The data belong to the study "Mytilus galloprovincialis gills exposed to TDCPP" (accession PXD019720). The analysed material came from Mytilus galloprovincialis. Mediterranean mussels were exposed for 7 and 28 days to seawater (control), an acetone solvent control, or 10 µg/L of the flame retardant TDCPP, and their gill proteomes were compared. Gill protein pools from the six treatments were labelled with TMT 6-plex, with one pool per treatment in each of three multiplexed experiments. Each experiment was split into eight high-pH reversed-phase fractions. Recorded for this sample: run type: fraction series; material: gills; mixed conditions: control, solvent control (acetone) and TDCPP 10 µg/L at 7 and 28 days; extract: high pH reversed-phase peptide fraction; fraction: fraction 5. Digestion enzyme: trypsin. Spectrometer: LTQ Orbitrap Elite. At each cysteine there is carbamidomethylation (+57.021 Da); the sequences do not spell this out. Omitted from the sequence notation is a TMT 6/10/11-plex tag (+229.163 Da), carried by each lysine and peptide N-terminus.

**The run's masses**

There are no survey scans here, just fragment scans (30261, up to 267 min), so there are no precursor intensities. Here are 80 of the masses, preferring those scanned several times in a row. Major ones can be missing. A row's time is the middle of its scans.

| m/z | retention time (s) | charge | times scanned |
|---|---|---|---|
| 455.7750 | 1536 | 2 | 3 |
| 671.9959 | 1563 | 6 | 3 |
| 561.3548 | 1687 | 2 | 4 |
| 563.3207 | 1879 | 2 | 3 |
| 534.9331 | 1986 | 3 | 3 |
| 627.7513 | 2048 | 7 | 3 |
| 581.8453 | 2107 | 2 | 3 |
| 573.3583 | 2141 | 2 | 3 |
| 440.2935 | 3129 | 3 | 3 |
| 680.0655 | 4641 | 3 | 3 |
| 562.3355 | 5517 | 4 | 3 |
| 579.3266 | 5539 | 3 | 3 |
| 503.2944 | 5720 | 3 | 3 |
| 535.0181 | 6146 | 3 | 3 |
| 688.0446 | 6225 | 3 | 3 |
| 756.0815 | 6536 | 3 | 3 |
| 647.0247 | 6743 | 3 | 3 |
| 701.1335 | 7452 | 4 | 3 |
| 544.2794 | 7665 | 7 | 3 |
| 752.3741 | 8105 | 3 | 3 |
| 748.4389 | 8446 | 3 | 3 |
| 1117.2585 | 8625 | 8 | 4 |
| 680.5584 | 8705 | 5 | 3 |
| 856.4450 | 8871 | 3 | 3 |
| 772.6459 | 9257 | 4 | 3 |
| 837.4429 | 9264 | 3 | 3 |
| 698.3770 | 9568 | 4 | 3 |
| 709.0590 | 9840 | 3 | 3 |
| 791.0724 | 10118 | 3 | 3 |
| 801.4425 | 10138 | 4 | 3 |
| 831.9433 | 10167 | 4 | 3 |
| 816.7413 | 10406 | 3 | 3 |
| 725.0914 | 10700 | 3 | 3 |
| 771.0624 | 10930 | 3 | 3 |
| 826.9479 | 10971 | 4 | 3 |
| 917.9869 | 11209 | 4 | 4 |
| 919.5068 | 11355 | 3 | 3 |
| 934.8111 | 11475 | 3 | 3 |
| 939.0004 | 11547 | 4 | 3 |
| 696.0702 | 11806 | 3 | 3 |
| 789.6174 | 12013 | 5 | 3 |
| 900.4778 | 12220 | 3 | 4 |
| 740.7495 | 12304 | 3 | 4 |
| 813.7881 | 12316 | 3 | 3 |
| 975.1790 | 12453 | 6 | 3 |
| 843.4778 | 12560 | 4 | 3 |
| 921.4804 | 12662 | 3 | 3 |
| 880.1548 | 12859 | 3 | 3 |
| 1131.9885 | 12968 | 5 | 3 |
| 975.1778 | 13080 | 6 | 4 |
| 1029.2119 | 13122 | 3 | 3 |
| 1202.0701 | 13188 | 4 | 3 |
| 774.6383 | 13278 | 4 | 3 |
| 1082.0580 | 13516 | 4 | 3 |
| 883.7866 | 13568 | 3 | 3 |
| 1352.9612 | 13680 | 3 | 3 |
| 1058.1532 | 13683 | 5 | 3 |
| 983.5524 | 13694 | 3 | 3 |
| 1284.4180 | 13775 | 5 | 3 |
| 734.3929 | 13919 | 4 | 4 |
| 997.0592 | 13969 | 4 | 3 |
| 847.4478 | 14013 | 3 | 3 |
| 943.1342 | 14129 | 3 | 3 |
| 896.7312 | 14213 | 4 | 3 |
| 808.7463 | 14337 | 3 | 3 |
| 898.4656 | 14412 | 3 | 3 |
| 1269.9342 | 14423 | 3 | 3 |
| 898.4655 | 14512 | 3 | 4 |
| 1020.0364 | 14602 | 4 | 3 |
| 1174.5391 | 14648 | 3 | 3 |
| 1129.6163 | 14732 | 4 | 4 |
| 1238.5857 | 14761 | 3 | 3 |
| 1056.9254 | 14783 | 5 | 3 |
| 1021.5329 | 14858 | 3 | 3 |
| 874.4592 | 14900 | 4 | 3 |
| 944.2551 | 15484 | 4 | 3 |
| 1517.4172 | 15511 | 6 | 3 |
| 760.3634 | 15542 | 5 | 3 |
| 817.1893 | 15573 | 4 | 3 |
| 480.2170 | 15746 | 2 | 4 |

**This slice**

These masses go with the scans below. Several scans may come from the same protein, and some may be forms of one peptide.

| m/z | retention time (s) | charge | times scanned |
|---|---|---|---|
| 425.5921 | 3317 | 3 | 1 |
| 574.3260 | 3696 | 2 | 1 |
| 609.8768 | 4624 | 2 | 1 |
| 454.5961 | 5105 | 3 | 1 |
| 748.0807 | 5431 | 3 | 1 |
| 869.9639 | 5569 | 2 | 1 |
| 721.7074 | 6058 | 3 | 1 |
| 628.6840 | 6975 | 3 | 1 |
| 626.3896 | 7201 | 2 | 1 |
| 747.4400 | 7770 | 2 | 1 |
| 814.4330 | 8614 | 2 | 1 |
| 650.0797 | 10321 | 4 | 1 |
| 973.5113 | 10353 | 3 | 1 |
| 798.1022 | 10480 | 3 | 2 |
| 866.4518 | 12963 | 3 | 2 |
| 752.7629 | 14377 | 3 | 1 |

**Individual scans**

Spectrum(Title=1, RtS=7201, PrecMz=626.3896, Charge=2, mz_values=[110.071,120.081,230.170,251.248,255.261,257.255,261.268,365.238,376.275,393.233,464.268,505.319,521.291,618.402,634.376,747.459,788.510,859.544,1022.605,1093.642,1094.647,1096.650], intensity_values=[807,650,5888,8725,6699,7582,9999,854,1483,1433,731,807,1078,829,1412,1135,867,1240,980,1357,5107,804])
Shortlist:
  YAGLLEK, probability 0.99
Ion assignments: 230.170 is tag ion, 376.275 is y1, 393.233 is b1, 634.376 is b4, 859.544 is y6, 747.459 is b5, 521.291 is b3, 788.510 is y5, 365.238 is a1, 618.402 is y3, 505.319 is y2, 464.268 is b2

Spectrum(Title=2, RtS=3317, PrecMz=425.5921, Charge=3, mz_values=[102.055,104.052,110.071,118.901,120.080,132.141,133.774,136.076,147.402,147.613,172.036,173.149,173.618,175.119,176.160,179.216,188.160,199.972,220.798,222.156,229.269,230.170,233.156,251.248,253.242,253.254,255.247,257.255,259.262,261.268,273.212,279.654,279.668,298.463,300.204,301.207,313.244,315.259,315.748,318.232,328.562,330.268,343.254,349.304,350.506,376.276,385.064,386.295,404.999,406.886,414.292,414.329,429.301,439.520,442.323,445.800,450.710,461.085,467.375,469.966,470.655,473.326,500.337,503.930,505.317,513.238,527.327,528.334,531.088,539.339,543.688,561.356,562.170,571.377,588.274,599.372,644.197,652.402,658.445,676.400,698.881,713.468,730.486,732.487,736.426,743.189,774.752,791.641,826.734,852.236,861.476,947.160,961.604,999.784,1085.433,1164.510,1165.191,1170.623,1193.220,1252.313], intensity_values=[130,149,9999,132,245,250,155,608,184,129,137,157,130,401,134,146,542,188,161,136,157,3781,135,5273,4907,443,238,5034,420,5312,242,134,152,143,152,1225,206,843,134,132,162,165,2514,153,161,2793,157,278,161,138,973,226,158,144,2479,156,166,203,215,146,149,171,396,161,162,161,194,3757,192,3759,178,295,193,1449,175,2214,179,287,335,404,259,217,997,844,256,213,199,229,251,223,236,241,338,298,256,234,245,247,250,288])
Shortlist:
  AINAHYK, probability 0.98
Ion assignments: 110.071 is Imm-H, 230.170 is tag ion, 539.339 is y2, 528.334 is b3, 376.276 is y1, 599.372 is b4, 571.377 is a4, 301.207 is b1, 414.292 is b2, 136.076 is Imm-Y, 676.400 is y3, 500.337 is a3, 386.295 is a2, 736.426 is b5, 273.212 is a1, 861.476 is y5

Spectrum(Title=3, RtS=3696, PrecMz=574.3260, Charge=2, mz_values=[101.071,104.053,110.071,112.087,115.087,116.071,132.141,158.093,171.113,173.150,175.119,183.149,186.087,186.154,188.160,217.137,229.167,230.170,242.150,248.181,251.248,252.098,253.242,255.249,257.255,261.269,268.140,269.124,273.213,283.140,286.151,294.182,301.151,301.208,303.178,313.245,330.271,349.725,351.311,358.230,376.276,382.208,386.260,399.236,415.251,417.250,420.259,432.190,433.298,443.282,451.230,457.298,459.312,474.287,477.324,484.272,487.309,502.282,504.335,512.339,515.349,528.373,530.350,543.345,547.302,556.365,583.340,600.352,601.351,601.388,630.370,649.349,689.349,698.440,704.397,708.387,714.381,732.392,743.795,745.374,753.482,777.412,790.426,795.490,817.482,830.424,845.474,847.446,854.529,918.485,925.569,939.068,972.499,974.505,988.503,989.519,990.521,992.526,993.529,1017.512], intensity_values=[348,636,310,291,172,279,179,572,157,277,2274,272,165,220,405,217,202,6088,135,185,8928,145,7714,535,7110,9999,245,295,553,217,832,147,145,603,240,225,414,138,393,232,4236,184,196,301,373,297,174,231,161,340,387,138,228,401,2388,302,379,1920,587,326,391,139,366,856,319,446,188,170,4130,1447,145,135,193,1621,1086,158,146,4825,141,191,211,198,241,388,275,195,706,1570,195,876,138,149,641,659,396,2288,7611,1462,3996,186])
Shortlist:
  AGGSVMIQR, probability 0.99
Ion assignments: 230.170 is tag ion, 732.392 is b6, 601.351 is b5, 175.119 is y1, 502.282 is b4, 847.446 is y8, 704.397 is a6, 286.151 is y2-NH3, 845.474 is b7, 104.053 is Imm-M, 301.208 is b1, 158.093 is y1-NH3, 273.213 is a1, 474.287 is a4, 415.251 is b3, 101.071 is Imm-Q, 547.302 is y4, 484.272 is b4-H2O, 399.236 is y3-NH3, 112.087 is Imm-R-NH3, 817.482 is a7, 790.426 is y7, 303.178 is y2, 358.230 is b2, 830.424 is y8-NH3, 583.340 is b5-H2O, 714.381 is b6-H2O, 301.151 is int(GGSV)

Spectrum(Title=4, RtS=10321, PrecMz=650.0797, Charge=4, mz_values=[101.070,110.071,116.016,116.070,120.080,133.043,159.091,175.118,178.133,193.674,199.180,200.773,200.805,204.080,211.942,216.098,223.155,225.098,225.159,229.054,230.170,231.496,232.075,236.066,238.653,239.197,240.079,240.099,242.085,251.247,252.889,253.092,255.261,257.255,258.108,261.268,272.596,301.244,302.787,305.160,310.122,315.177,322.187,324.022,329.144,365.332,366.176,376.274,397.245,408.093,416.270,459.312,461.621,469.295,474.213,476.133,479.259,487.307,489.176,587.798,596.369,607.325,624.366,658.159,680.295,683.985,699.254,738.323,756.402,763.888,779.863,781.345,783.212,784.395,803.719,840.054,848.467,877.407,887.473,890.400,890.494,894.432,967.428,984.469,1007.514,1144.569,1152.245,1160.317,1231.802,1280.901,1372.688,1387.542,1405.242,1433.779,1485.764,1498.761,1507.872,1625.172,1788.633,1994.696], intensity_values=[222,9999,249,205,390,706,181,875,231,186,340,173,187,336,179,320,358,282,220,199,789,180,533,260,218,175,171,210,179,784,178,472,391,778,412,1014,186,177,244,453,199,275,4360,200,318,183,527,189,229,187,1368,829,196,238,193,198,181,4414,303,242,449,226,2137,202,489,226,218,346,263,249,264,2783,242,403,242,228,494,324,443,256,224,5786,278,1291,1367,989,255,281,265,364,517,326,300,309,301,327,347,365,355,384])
Shortlist:
  VSAHCAEQLLDHIITNEDFR, probability 0.99
Ion assignments: 110.071 is Imm-H, 894.432 is y7, 487.307 is b3, 322.187 is y2, 781.345 is y6, 624.366 is b4, 416.270 is b2, 1007.514 is y8, 984.469 is b7, 1144.569 is y9, 175.118 is y1, 459.312 is a3, 230.170 is tag ion, 133.043 is Imm-C(cam), 232.075 is int(CA), 366.176 is int(LDH), 1372.688 is y11, 680.295 is y5, 253.092 is int(DH), 305.160 is y2-NH3, 596.369 is a4, 258.108 is int(EQ), 784.395 is b5, 120.080 is Imm-F, 204.080 is int(CA-CO), 877.407 is y7-NH3, 216.098 is int(TN), 329.144 is int(AEQ), 489.176 is int(CAEQ), 1485.764 is y12, 225.098 is int(DH-CO), 756.402 is a5, 469.295 is b3-H2O, 101.070 is Imm-Q, 240.099 is int(EQ-H2O), 479.259 is int(LLDH), 301.244 is a1

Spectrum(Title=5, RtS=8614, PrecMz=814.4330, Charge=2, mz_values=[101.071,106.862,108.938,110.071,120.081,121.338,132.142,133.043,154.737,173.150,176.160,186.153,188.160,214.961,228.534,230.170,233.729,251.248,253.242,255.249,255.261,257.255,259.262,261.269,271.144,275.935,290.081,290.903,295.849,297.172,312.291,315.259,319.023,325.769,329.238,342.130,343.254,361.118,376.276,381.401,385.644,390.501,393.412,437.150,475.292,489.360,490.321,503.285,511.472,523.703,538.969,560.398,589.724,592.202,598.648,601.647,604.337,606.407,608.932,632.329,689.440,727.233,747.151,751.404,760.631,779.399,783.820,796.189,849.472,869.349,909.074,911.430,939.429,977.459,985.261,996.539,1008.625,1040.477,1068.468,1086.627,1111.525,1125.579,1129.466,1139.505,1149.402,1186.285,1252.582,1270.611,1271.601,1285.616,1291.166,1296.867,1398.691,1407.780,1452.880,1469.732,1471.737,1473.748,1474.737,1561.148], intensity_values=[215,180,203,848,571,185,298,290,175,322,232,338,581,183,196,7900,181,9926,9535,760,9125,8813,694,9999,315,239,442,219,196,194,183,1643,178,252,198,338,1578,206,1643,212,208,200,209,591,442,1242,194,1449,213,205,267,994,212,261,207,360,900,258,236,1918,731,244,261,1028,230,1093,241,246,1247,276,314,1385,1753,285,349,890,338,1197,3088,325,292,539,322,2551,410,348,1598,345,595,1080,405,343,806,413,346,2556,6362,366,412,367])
Shortlist:
  LCEFCEALK, probability 0.99
Ion assignments: 230.170 is tag ion, 1068.468 is b6, 1139.505 is b7, 632.329 is b3, 939.429 is b5, 315.259 is a1, 376.276 is y1, 1252.582 is b8, 343.254 is b1, 503.285 is b2, 911.430 is a5, 849.472 is y5, 489.360 is y2, 1040.477 is a6, 779.399 is b4, 1285.616 is y8, 751.404 is a4, 560.398 is y3, 604.337 is a3, 996.539 is y6, 689.440 is y4, 437.150 is int(CEF), 120.081 is Imm-F, 1125.579 is y7, 475.292 is a2, 133.043 is Imm-C(cam), 361.118 is int(CEA)

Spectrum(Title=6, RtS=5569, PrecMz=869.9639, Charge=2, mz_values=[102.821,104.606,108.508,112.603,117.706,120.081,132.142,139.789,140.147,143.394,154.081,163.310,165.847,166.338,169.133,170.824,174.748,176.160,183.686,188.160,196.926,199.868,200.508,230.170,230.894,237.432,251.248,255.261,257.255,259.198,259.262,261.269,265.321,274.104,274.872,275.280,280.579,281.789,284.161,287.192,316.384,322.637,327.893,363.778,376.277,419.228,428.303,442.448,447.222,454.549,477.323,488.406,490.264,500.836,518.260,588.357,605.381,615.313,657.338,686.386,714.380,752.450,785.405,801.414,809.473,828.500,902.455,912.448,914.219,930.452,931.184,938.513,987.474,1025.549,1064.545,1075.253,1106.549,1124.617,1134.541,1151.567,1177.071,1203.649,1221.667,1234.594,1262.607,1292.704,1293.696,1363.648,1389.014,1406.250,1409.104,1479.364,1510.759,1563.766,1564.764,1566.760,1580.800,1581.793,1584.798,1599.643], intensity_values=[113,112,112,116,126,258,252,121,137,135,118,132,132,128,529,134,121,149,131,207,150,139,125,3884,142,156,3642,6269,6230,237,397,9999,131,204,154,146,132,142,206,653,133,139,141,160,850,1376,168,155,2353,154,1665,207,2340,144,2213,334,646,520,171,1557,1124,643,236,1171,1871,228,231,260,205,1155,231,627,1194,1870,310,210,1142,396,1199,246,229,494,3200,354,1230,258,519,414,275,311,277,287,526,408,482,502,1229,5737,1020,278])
Shortlist:
  GCAPVSEGFQTK, probability 0.99
Ion assignments: 230.170 is tag ion, 1221.667 is y9, 447.222 is b2, 490.264 is a3, 518.260 is b3, 809.473 is y5, 1025.549 is y7, 477.323 is y2, 686.386 is a5, 419.228 is a2, 1262.607 is b10, 1134.541 is b9, 987.474 is b8, 801.414 is b6, 930.452 is b7, 1106.549 is a9, 714.380 is b5, 376.277 is y1, 287.192 is b1, 605.381 is y3, 752.450 is y4, 938.513 is y6, 615.313 is b4, 1203.649 is y9-H2O, 1363.648 is b11, 1124.617 is y8, 588.357 is y3-NH3, 912.448 is b7-H2O, 120.081 is Imm-F, 1292.704 is y10, 259.198 is a1, 902.455 is a7, 284.161 is int(PVS), 274.104 is int(SEG)

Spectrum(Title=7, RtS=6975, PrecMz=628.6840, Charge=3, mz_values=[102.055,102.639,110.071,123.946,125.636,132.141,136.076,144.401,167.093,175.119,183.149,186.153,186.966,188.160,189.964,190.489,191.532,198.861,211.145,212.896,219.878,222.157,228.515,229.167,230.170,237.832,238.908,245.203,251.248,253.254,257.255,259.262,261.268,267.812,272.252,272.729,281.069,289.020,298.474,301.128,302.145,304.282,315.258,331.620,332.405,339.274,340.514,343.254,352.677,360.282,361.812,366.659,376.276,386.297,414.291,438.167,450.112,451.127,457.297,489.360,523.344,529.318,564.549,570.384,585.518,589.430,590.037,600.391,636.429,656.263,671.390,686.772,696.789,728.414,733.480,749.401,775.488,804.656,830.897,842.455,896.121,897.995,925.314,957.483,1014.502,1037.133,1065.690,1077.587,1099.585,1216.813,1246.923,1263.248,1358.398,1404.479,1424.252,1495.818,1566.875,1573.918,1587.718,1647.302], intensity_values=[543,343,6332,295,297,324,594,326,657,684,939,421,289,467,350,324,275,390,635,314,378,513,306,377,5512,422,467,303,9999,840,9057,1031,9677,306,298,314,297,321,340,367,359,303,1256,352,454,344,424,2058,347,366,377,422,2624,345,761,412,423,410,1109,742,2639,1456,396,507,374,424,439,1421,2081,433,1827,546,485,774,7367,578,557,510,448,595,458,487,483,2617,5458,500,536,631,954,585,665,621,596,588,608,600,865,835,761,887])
Shortlist:
  INVN[+0.9840]GNDGHPLFK, probability 0.98
Ion assignments: 733.480 is y4, 110.071 is Imm-H, 230.170 is tag ion, 1014.502 is b8, 523.344 is y2, 376.276 is y1, 957.483 is b7, 636.429 is y3, 343.254 is b1, 671.390 is b4, 315.258 is a1, 457.297 is b2, 728.414 is b5, 842.455 is b6

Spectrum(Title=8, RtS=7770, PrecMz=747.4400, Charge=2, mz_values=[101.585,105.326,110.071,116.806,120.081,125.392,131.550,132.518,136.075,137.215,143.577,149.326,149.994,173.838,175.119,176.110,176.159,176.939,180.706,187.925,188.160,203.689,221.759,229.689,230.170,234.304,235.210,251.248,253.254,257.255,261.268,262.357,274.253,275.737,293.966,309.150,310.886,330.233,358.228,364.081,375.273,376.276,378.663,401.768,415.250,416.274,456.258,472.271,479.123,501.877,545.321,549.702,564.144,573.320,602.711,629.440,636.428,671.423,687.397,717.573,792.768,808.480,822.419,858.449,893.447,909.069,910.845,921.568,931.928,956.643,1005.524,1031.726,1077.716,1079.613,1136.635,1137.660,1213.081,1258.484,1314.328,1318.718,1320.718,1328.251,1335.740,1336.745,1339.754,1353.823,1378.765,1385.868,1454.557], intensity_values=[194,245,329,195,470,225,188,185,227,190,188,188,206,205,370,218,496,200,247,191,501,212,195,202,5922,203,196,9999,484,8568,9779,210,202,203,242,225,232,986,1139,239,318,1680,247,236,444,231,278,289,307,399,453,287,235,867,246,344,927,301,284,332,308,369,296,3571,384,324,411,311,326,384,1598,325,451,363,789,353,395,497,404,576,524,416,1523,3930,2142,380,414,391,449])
Shortlist:
  QGGTLGDFIK, probability 0.99
Ion assignments: 230.170 is tag ion, 858.449 is b7, 376.276 is y1, 1005.524 is b8, 358.228 is b1, 330.233 is a1, 636.428 is y3, 573.320 is b4, 1136.635 is y9, 120.081 is Imm-F, 545.321 is a4, 415.250 is b2, 808.480 is y5, 921.568 is y6, 472.271 is b3

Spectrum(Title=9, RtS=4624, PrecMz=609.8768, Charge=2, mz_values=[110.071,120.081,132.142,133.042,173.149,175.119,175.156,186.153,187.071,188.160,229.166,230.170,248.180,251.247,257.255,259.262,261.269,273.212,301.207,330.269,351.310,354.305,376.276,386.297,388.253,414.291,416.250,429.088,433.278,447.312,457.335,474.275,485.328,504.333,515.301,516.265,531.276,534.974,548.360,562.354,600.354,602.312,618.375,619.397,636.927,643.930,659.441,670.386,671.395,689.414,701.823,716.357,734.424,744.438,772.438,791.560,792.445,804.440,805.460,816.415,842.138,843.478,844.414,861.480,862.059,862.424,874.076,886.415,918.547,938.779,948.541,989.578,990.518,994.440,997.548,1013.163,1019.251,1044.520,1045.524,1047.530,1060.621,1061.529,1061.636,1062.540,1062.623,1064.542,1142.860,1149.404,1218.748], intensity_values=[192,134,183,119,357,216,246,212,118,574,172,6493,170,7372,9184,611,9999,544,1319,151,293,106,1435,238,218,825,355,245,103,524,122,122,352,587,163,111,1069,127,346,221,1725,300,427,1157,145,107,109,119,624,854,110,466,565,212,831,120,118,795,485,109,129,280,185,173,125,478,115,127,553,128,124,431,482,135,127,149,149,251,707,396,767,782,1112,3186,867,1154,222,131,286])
Shortlist:
  ALADATAK, probability 0.99
Ion assignments: 230.170 is tag ion, 600.354 is b4, 376.276 is y1, 301.207 is b1, 619.397 is y4, 772.438 is b6, 414.291 is b2, 671.395 is b5, 734.424 is y5, 918.547 is y7, 273.212 is a1, 447.312 is y2, 805.460 is y6, 485.328 is b3, 548.360 is y3, 1218.748 is precursor, 843.478 is b7, 386.297 is a2, 457.335 is a3

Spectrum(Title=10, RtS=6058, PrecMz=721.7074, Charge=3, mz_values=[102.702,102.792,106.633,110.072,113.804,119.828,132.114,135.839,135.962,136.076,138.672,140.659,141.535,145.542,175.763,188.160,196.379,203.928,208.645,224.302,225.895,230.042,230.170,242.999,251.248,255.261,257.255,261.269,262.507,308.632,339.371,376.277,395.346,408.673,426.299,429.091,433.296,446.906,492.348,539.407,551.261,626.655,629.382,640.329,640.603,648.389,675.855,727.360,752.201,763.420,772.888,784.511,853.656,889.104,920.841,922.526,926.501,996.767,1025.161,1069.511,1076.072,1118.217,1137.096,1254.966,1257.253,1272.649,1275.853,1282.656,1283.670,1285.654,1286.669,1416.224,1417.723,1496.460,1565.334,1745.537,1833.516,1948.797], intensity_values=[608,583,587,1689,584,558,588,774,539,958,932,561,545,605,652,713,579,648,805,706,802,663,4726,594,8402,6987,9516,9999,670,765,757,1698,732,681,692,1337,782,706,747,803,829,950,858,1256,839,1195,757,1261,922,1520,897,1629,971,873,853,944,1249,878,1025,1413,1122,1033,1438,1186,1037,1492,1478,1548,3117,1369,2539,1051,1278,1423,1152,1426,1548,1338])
Shortlist:
  GHTDSVQDIAFDNTGK, probability 0.90
Ion assignments: 230.170 is tag ion, 376.277 is y1, 110.072 is Imm-H, 763.420 is y5, 1069.511 is b8, 727.360 is b5, 640.329 is b4, 648.389 is y4, 433.296 is y2

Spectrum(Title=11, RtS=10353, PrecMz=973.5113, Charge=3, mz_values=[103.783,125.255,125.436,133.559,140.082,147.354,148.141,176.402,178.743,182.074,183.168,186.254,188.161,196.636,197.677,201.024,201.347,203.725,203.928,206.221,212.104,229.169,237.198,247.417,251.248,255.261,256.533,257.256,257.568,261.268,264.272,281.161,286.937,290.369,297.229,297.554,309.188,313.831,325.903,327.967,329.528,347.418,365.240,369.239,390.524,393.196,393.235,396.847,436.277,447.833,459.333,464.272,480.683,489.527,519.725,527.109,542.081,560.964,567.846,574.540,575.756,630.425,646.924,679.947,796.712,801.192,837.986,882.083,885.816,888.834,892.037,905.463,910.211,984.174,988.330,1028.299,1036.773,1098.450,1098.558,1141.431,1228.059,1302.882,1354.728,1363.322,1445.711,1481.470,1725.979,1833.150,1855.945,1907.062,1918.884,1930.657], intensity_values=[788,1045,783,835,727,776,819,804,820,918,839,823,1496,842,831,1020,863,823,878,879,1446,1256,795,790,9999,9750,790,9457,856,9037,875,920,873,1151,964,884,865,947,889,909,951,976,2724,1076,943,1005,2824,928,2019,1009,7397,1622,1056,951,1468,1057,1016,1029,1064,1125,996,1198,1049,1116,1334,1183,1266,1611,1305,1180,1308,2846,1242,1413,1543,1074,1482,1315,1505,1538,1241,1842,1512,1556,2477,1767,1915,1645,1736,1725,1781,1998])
Shortlist: unassigned

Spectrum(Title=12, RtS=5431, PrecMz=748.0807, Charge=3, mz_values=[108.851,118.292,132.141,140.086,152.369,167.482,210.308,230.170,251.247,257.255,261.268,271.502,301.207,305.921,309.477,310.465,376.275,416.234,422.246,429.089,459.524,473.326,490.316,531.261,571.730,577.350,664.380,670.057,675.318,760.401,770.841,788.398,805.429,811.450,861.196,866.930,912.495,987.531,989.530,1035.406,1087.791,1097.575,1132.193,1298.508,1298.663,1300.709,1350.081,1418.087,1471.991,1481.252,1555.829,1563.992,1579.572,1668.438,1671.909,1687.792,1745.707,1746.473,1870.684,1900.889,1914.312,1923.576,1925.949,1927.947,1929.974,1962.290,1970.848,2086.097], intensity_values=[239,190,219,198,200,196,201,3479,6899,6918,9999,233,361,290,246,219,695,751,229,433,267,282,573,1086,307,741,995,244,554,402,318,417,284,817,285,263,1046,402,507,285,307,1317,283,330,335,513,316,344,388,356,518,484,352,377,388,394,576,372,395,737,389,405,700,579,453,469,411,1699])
Shortlist:
  ADDGSLKGQTFSSGGK, probability 0.99
Ion assignments: 230.170 is tag ion, 1097.575 is y9, 531.261 is b3, 912.495 is y7, 664.380 is y5, 811.450 is y6, 416.234 is b2, 577.350 is y4, 376.275 is y1, 490.316 is y3, 675.318 is b5, 788.398 is b6, 760.401 is a6, 301.207 is b1

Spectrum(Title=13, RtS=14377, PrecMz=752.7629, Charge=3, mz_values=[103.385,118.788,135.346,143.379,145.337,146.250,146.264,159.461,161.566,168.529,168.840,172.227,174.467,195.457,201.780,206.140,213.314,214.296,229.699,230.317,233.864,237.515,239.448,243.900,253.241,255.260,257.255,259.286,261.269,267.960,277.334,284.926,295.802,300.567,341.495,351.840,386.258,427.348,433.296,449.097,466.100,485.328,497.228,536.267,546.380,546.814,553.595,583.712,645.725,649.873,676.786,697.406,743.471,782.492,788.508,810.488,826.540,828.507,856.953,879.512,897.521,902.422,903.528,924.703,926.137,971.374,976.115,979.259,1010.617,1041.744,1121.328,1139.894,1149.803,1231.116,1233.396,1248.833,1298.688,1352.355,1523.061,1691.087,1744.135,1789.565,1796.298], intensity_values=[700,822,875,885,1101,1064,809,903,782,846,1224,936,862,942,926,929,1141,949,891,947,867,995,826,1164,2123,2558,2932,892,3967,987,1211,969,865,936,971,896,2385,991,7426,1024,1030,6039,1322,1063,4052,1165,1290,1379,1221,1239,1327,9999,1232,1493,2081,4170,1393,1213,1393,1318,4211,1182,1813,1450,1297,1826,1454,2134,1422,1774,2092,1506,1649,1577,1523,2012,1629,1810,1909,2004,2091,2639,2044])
Shortlist:
  GVVPDISLDDLDELLGK, probability 0.99
Ion assignments: 697.406 is b5, 433.296 is y2, 485.328 is b3, 897.521 is b7, 810.488 is b6, 546.380 is y3, 386.258 is b2, 788.508 is y5, 903.528 is y6, 782.492 is a6, 879.512 is b7-H2O

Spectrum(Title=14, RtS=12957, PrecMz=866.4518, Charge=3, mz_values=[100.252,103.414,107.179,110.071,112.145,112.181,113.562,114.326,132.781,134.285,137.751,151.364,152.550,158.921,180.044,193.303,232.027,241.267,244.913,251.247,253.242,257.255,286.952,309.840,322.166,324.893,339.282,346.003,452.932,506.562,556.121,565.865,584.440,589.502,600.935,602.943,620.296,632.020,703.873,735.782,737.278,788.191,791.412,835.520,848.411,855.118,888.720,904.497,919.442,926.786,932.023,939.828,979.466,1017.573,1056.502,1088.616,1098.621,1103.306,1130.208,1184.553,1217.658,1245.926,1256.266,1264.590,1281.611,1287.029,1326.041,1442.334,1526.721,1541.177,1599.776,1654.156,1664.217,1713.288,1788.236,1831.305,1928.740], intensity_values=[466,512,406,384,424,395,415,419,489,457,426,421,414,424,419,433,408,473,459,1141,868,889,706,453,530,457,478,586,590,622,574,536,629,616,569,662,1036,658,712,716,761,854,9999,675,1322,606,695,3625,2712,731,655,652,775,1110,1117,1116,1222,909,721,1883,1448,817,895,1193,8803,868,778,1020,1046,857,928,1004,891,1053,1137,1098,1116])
Shortlist:
  VAFEDILAEVPGAHAIDCVWR, probability 0.99
Ion assignments: 791.412 is b5, 1281.611 is y11, 904.497 is b6, 919.442 is y7, 1184.553 is y10, 1217.658 is b9, 848.411 is y6, 1264.590 is y11-NH3, 1056.502 is y8, 1088.616 is b8, 1017.573 is b7, 620.296 is y4, 110.071 is Imm-H

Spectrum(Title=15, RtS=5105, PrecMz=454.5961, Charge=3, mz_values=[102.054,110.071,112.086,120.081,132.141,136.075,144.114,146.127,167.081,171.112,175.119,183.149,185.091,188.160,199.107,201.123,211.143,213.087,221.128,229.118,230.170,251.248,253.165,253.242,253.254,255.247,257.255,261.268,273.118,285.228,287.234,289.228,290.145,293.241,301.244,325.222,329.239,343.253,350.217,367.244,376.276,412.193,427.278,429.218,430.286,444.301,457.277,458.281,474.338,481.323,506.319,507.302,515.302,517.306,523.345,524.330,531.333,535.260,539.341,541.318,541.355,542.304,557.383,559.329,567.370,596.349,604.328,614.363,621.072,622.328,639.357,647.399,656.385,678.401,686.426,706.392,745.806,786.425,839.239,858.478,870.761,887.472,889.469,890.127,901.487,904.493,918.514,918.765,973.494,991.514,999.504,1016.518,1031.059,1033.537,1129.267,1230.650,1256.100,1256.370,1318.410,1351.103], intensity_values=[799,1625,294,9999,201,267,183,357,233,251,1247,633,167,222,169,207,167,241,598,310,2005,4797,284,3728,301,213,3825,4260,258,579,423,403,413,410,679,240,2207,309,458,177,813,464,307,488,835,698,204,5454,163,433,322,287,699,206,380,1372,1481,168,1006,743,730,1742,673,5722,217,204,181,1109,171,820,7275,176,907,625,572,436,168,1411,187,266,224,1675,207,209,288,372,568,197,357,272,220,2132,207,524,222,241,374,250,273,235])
Shortlist:
  VETFPLRRD, probability 0.98
Ion assignments: 120.081 is Imm-F, 639.357 is y5-NH3, 559.329 is b3, 458.281 is b2, 329.239 is b1, 1016.518 is y8-NH3, 230.170 is tag ion, 542.304 is y4-NH3, 887.472 is y7-NH3, 531.333 is a3, 786.425 is y6-NH3, 656.385 is y5, 430.286 is a2, 102.054 is Imm-E, 541.318 is b3-H2O, 301.244 is a1, 183.149 is int(PL-CO), 678.401 is a4, 1033.537 is y8, 429.218 is y3-NH3, 706.392 is b4, 290.145 is y2, 523.345 is int(PLRR), 904.493 is y7, 112.086 is Imm-R-NH3, 273.118 is y2-NH3, 367.244 is int(PLR), 211.143 is int(PL)

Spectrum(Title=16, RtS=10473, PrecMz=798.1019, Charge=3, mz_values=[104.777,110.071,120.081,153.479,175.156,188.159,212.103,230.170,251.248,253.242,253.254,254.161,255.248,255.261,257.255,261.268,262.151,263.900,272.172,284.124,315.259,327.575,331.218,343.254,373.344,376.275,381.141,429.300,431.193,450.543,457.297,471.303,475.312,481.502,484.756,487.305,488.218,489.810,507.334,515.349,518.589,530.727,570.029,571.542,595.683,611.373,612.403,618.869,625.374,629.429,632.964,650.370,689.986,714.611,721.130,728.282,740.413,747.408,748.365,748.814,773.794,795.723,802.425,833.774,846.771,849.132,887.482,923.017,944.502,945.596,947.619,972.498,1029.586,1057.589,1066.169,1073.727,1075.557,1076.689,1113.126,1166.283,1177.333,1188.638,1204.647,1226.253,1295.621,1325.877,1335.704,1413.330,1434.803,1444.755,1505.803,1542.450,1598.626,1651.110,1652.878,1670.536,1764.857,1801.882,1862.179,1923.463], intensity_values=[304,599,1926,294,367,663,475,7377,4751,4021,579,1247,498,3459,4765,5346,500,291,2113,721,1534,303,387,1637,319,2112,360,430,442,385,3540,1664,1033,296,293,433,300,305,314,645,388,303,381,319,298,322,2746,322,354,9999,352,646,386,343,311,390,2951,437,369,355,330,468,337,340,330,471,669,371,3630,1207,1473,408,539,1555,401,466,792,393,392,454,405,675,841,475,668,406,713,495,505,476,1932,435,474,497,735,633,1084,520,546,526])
Shortlist:
  INPGEFGLFLSDEDPRK, probability 0.99
Ion assignments: 629.429 is y3, 230.170 is tag ion, 944.502 is b7, 457.297 is b2, 740.413 is b5, 612.403 is y3-NH3, 376.275 is y1, 1505.803 is y11, 120.081 is Imm-F, 343.254 is b1, 1057.589 is b8, 315.259 is a1, 1204.647 is b9, 1075.557 is y7, 1652.878 is y12, 284.124 is int(PGE), 1335.704 is y9, 1188.638 is y8, 887.482 is b6, 515.349 is y2-NH3, 1029.586 is a8, 431.193 is int(PGEF), 429.300 is a2, 611.373 is b4

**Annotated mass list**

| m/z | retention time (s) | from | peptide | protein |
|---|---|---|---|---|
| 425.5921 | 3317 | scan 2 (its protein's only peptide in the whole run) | AINAHYK | Isovaleryl-CoA dehydrogenase, mitochondrial (A0A8B6BRE1) (rests on one peptide) |
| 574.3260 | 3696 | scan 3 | AGGSVMIQR | Protein phosphatase 1B (A0A8B6FGQ8) |
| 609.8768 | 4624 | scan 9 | ALADATAK | Talin (A0A8B6F0P5) |
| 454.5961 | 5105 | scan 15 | VETFPLRRD | Proteasome subunit beta (A0A8B6C1U6) |
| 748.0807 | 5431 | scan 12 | ADDGSLKGQTFSSGGK | phosphoglucomutase (alpha-D-glucose-1,6-bisphosphate-dependent) (A0A8B6GQR1) |
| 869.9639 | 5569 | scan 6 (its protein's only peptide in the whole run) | GCAPVSEGFQTK | Uncharacterized protein (A0A8B6E2Y5) (rests on one peptide) |
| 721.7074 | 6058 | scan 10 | GHTDSVQDIAFDNTGK | Lissencephaly-1 homolog (A0A8B6GU85) |
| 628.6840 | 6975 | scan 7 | INVN[+0.9840]GNDGHPLFK | Glutathione peroxidase (I6SBG2) |
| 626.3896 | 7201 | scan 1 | YAGLLEK | Lissencephaly-1 homolog (A0A8B6GU85) |
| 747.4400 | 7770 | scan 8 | QGGTLGDFIK | Glutathione peroxidase (I6SBG2) |
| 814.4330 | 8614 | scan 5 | LCEFCEALK | Tropomodulin (A0A8B6EPT1) |
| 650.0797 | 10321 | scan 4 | VSAHCAEQLLDHIITNEDFR | Protein phosphatase 1B (A0A8B6FGQ8) |
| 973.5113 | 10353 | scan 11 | unassigned | - |
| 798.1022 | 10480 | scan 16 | INPGEFGLFLSDEDPRK | Talin (A0A8B6F0P5) |
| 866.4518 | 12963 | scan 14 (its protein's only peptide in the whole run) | VAFEDILAEVPGAHAIDCVWR | Caveolin (A0A8B6EZY1) (rests on one peptide) |
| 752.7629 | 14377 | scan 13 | GVVPDISLDDLDELLGK | Tropomodulin (A0A8B6EPT1) |

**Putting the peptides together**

- Scans 1 and 10: 2 peptides of Lissencephaly-1 homolog (MGAL_10B066324, A0A8B6GU85). These scans cover residues 45-51 and 146-161 of its 412 residues.
- Scans 3 and 4: 2 peptides of Protein phosphatase 1B (MGAL_10B087211, A0A8B6FGQ8). These scans cover residues 67-86 and 185-193 of its 397 residues.
- Scans 5 and 13: 2 peptides of Tropomodulin (MGAL_10B039014, A0A8B6EPT1). These scans cover residues 15-31 and 222-230 of its 357 residues.
- Scans 7 and 8: 2 peptides of Glutathione peroxidase (I6SBG2). These scans cover residues 108-120 and 126-135 of its 170 residues.
- Scans 9 and 16: 2 peptides of Talin (MGAL_10B081162, A0A8B6F0P5). These scans cover residues 46-62 and 876-883 of its 1510 residues.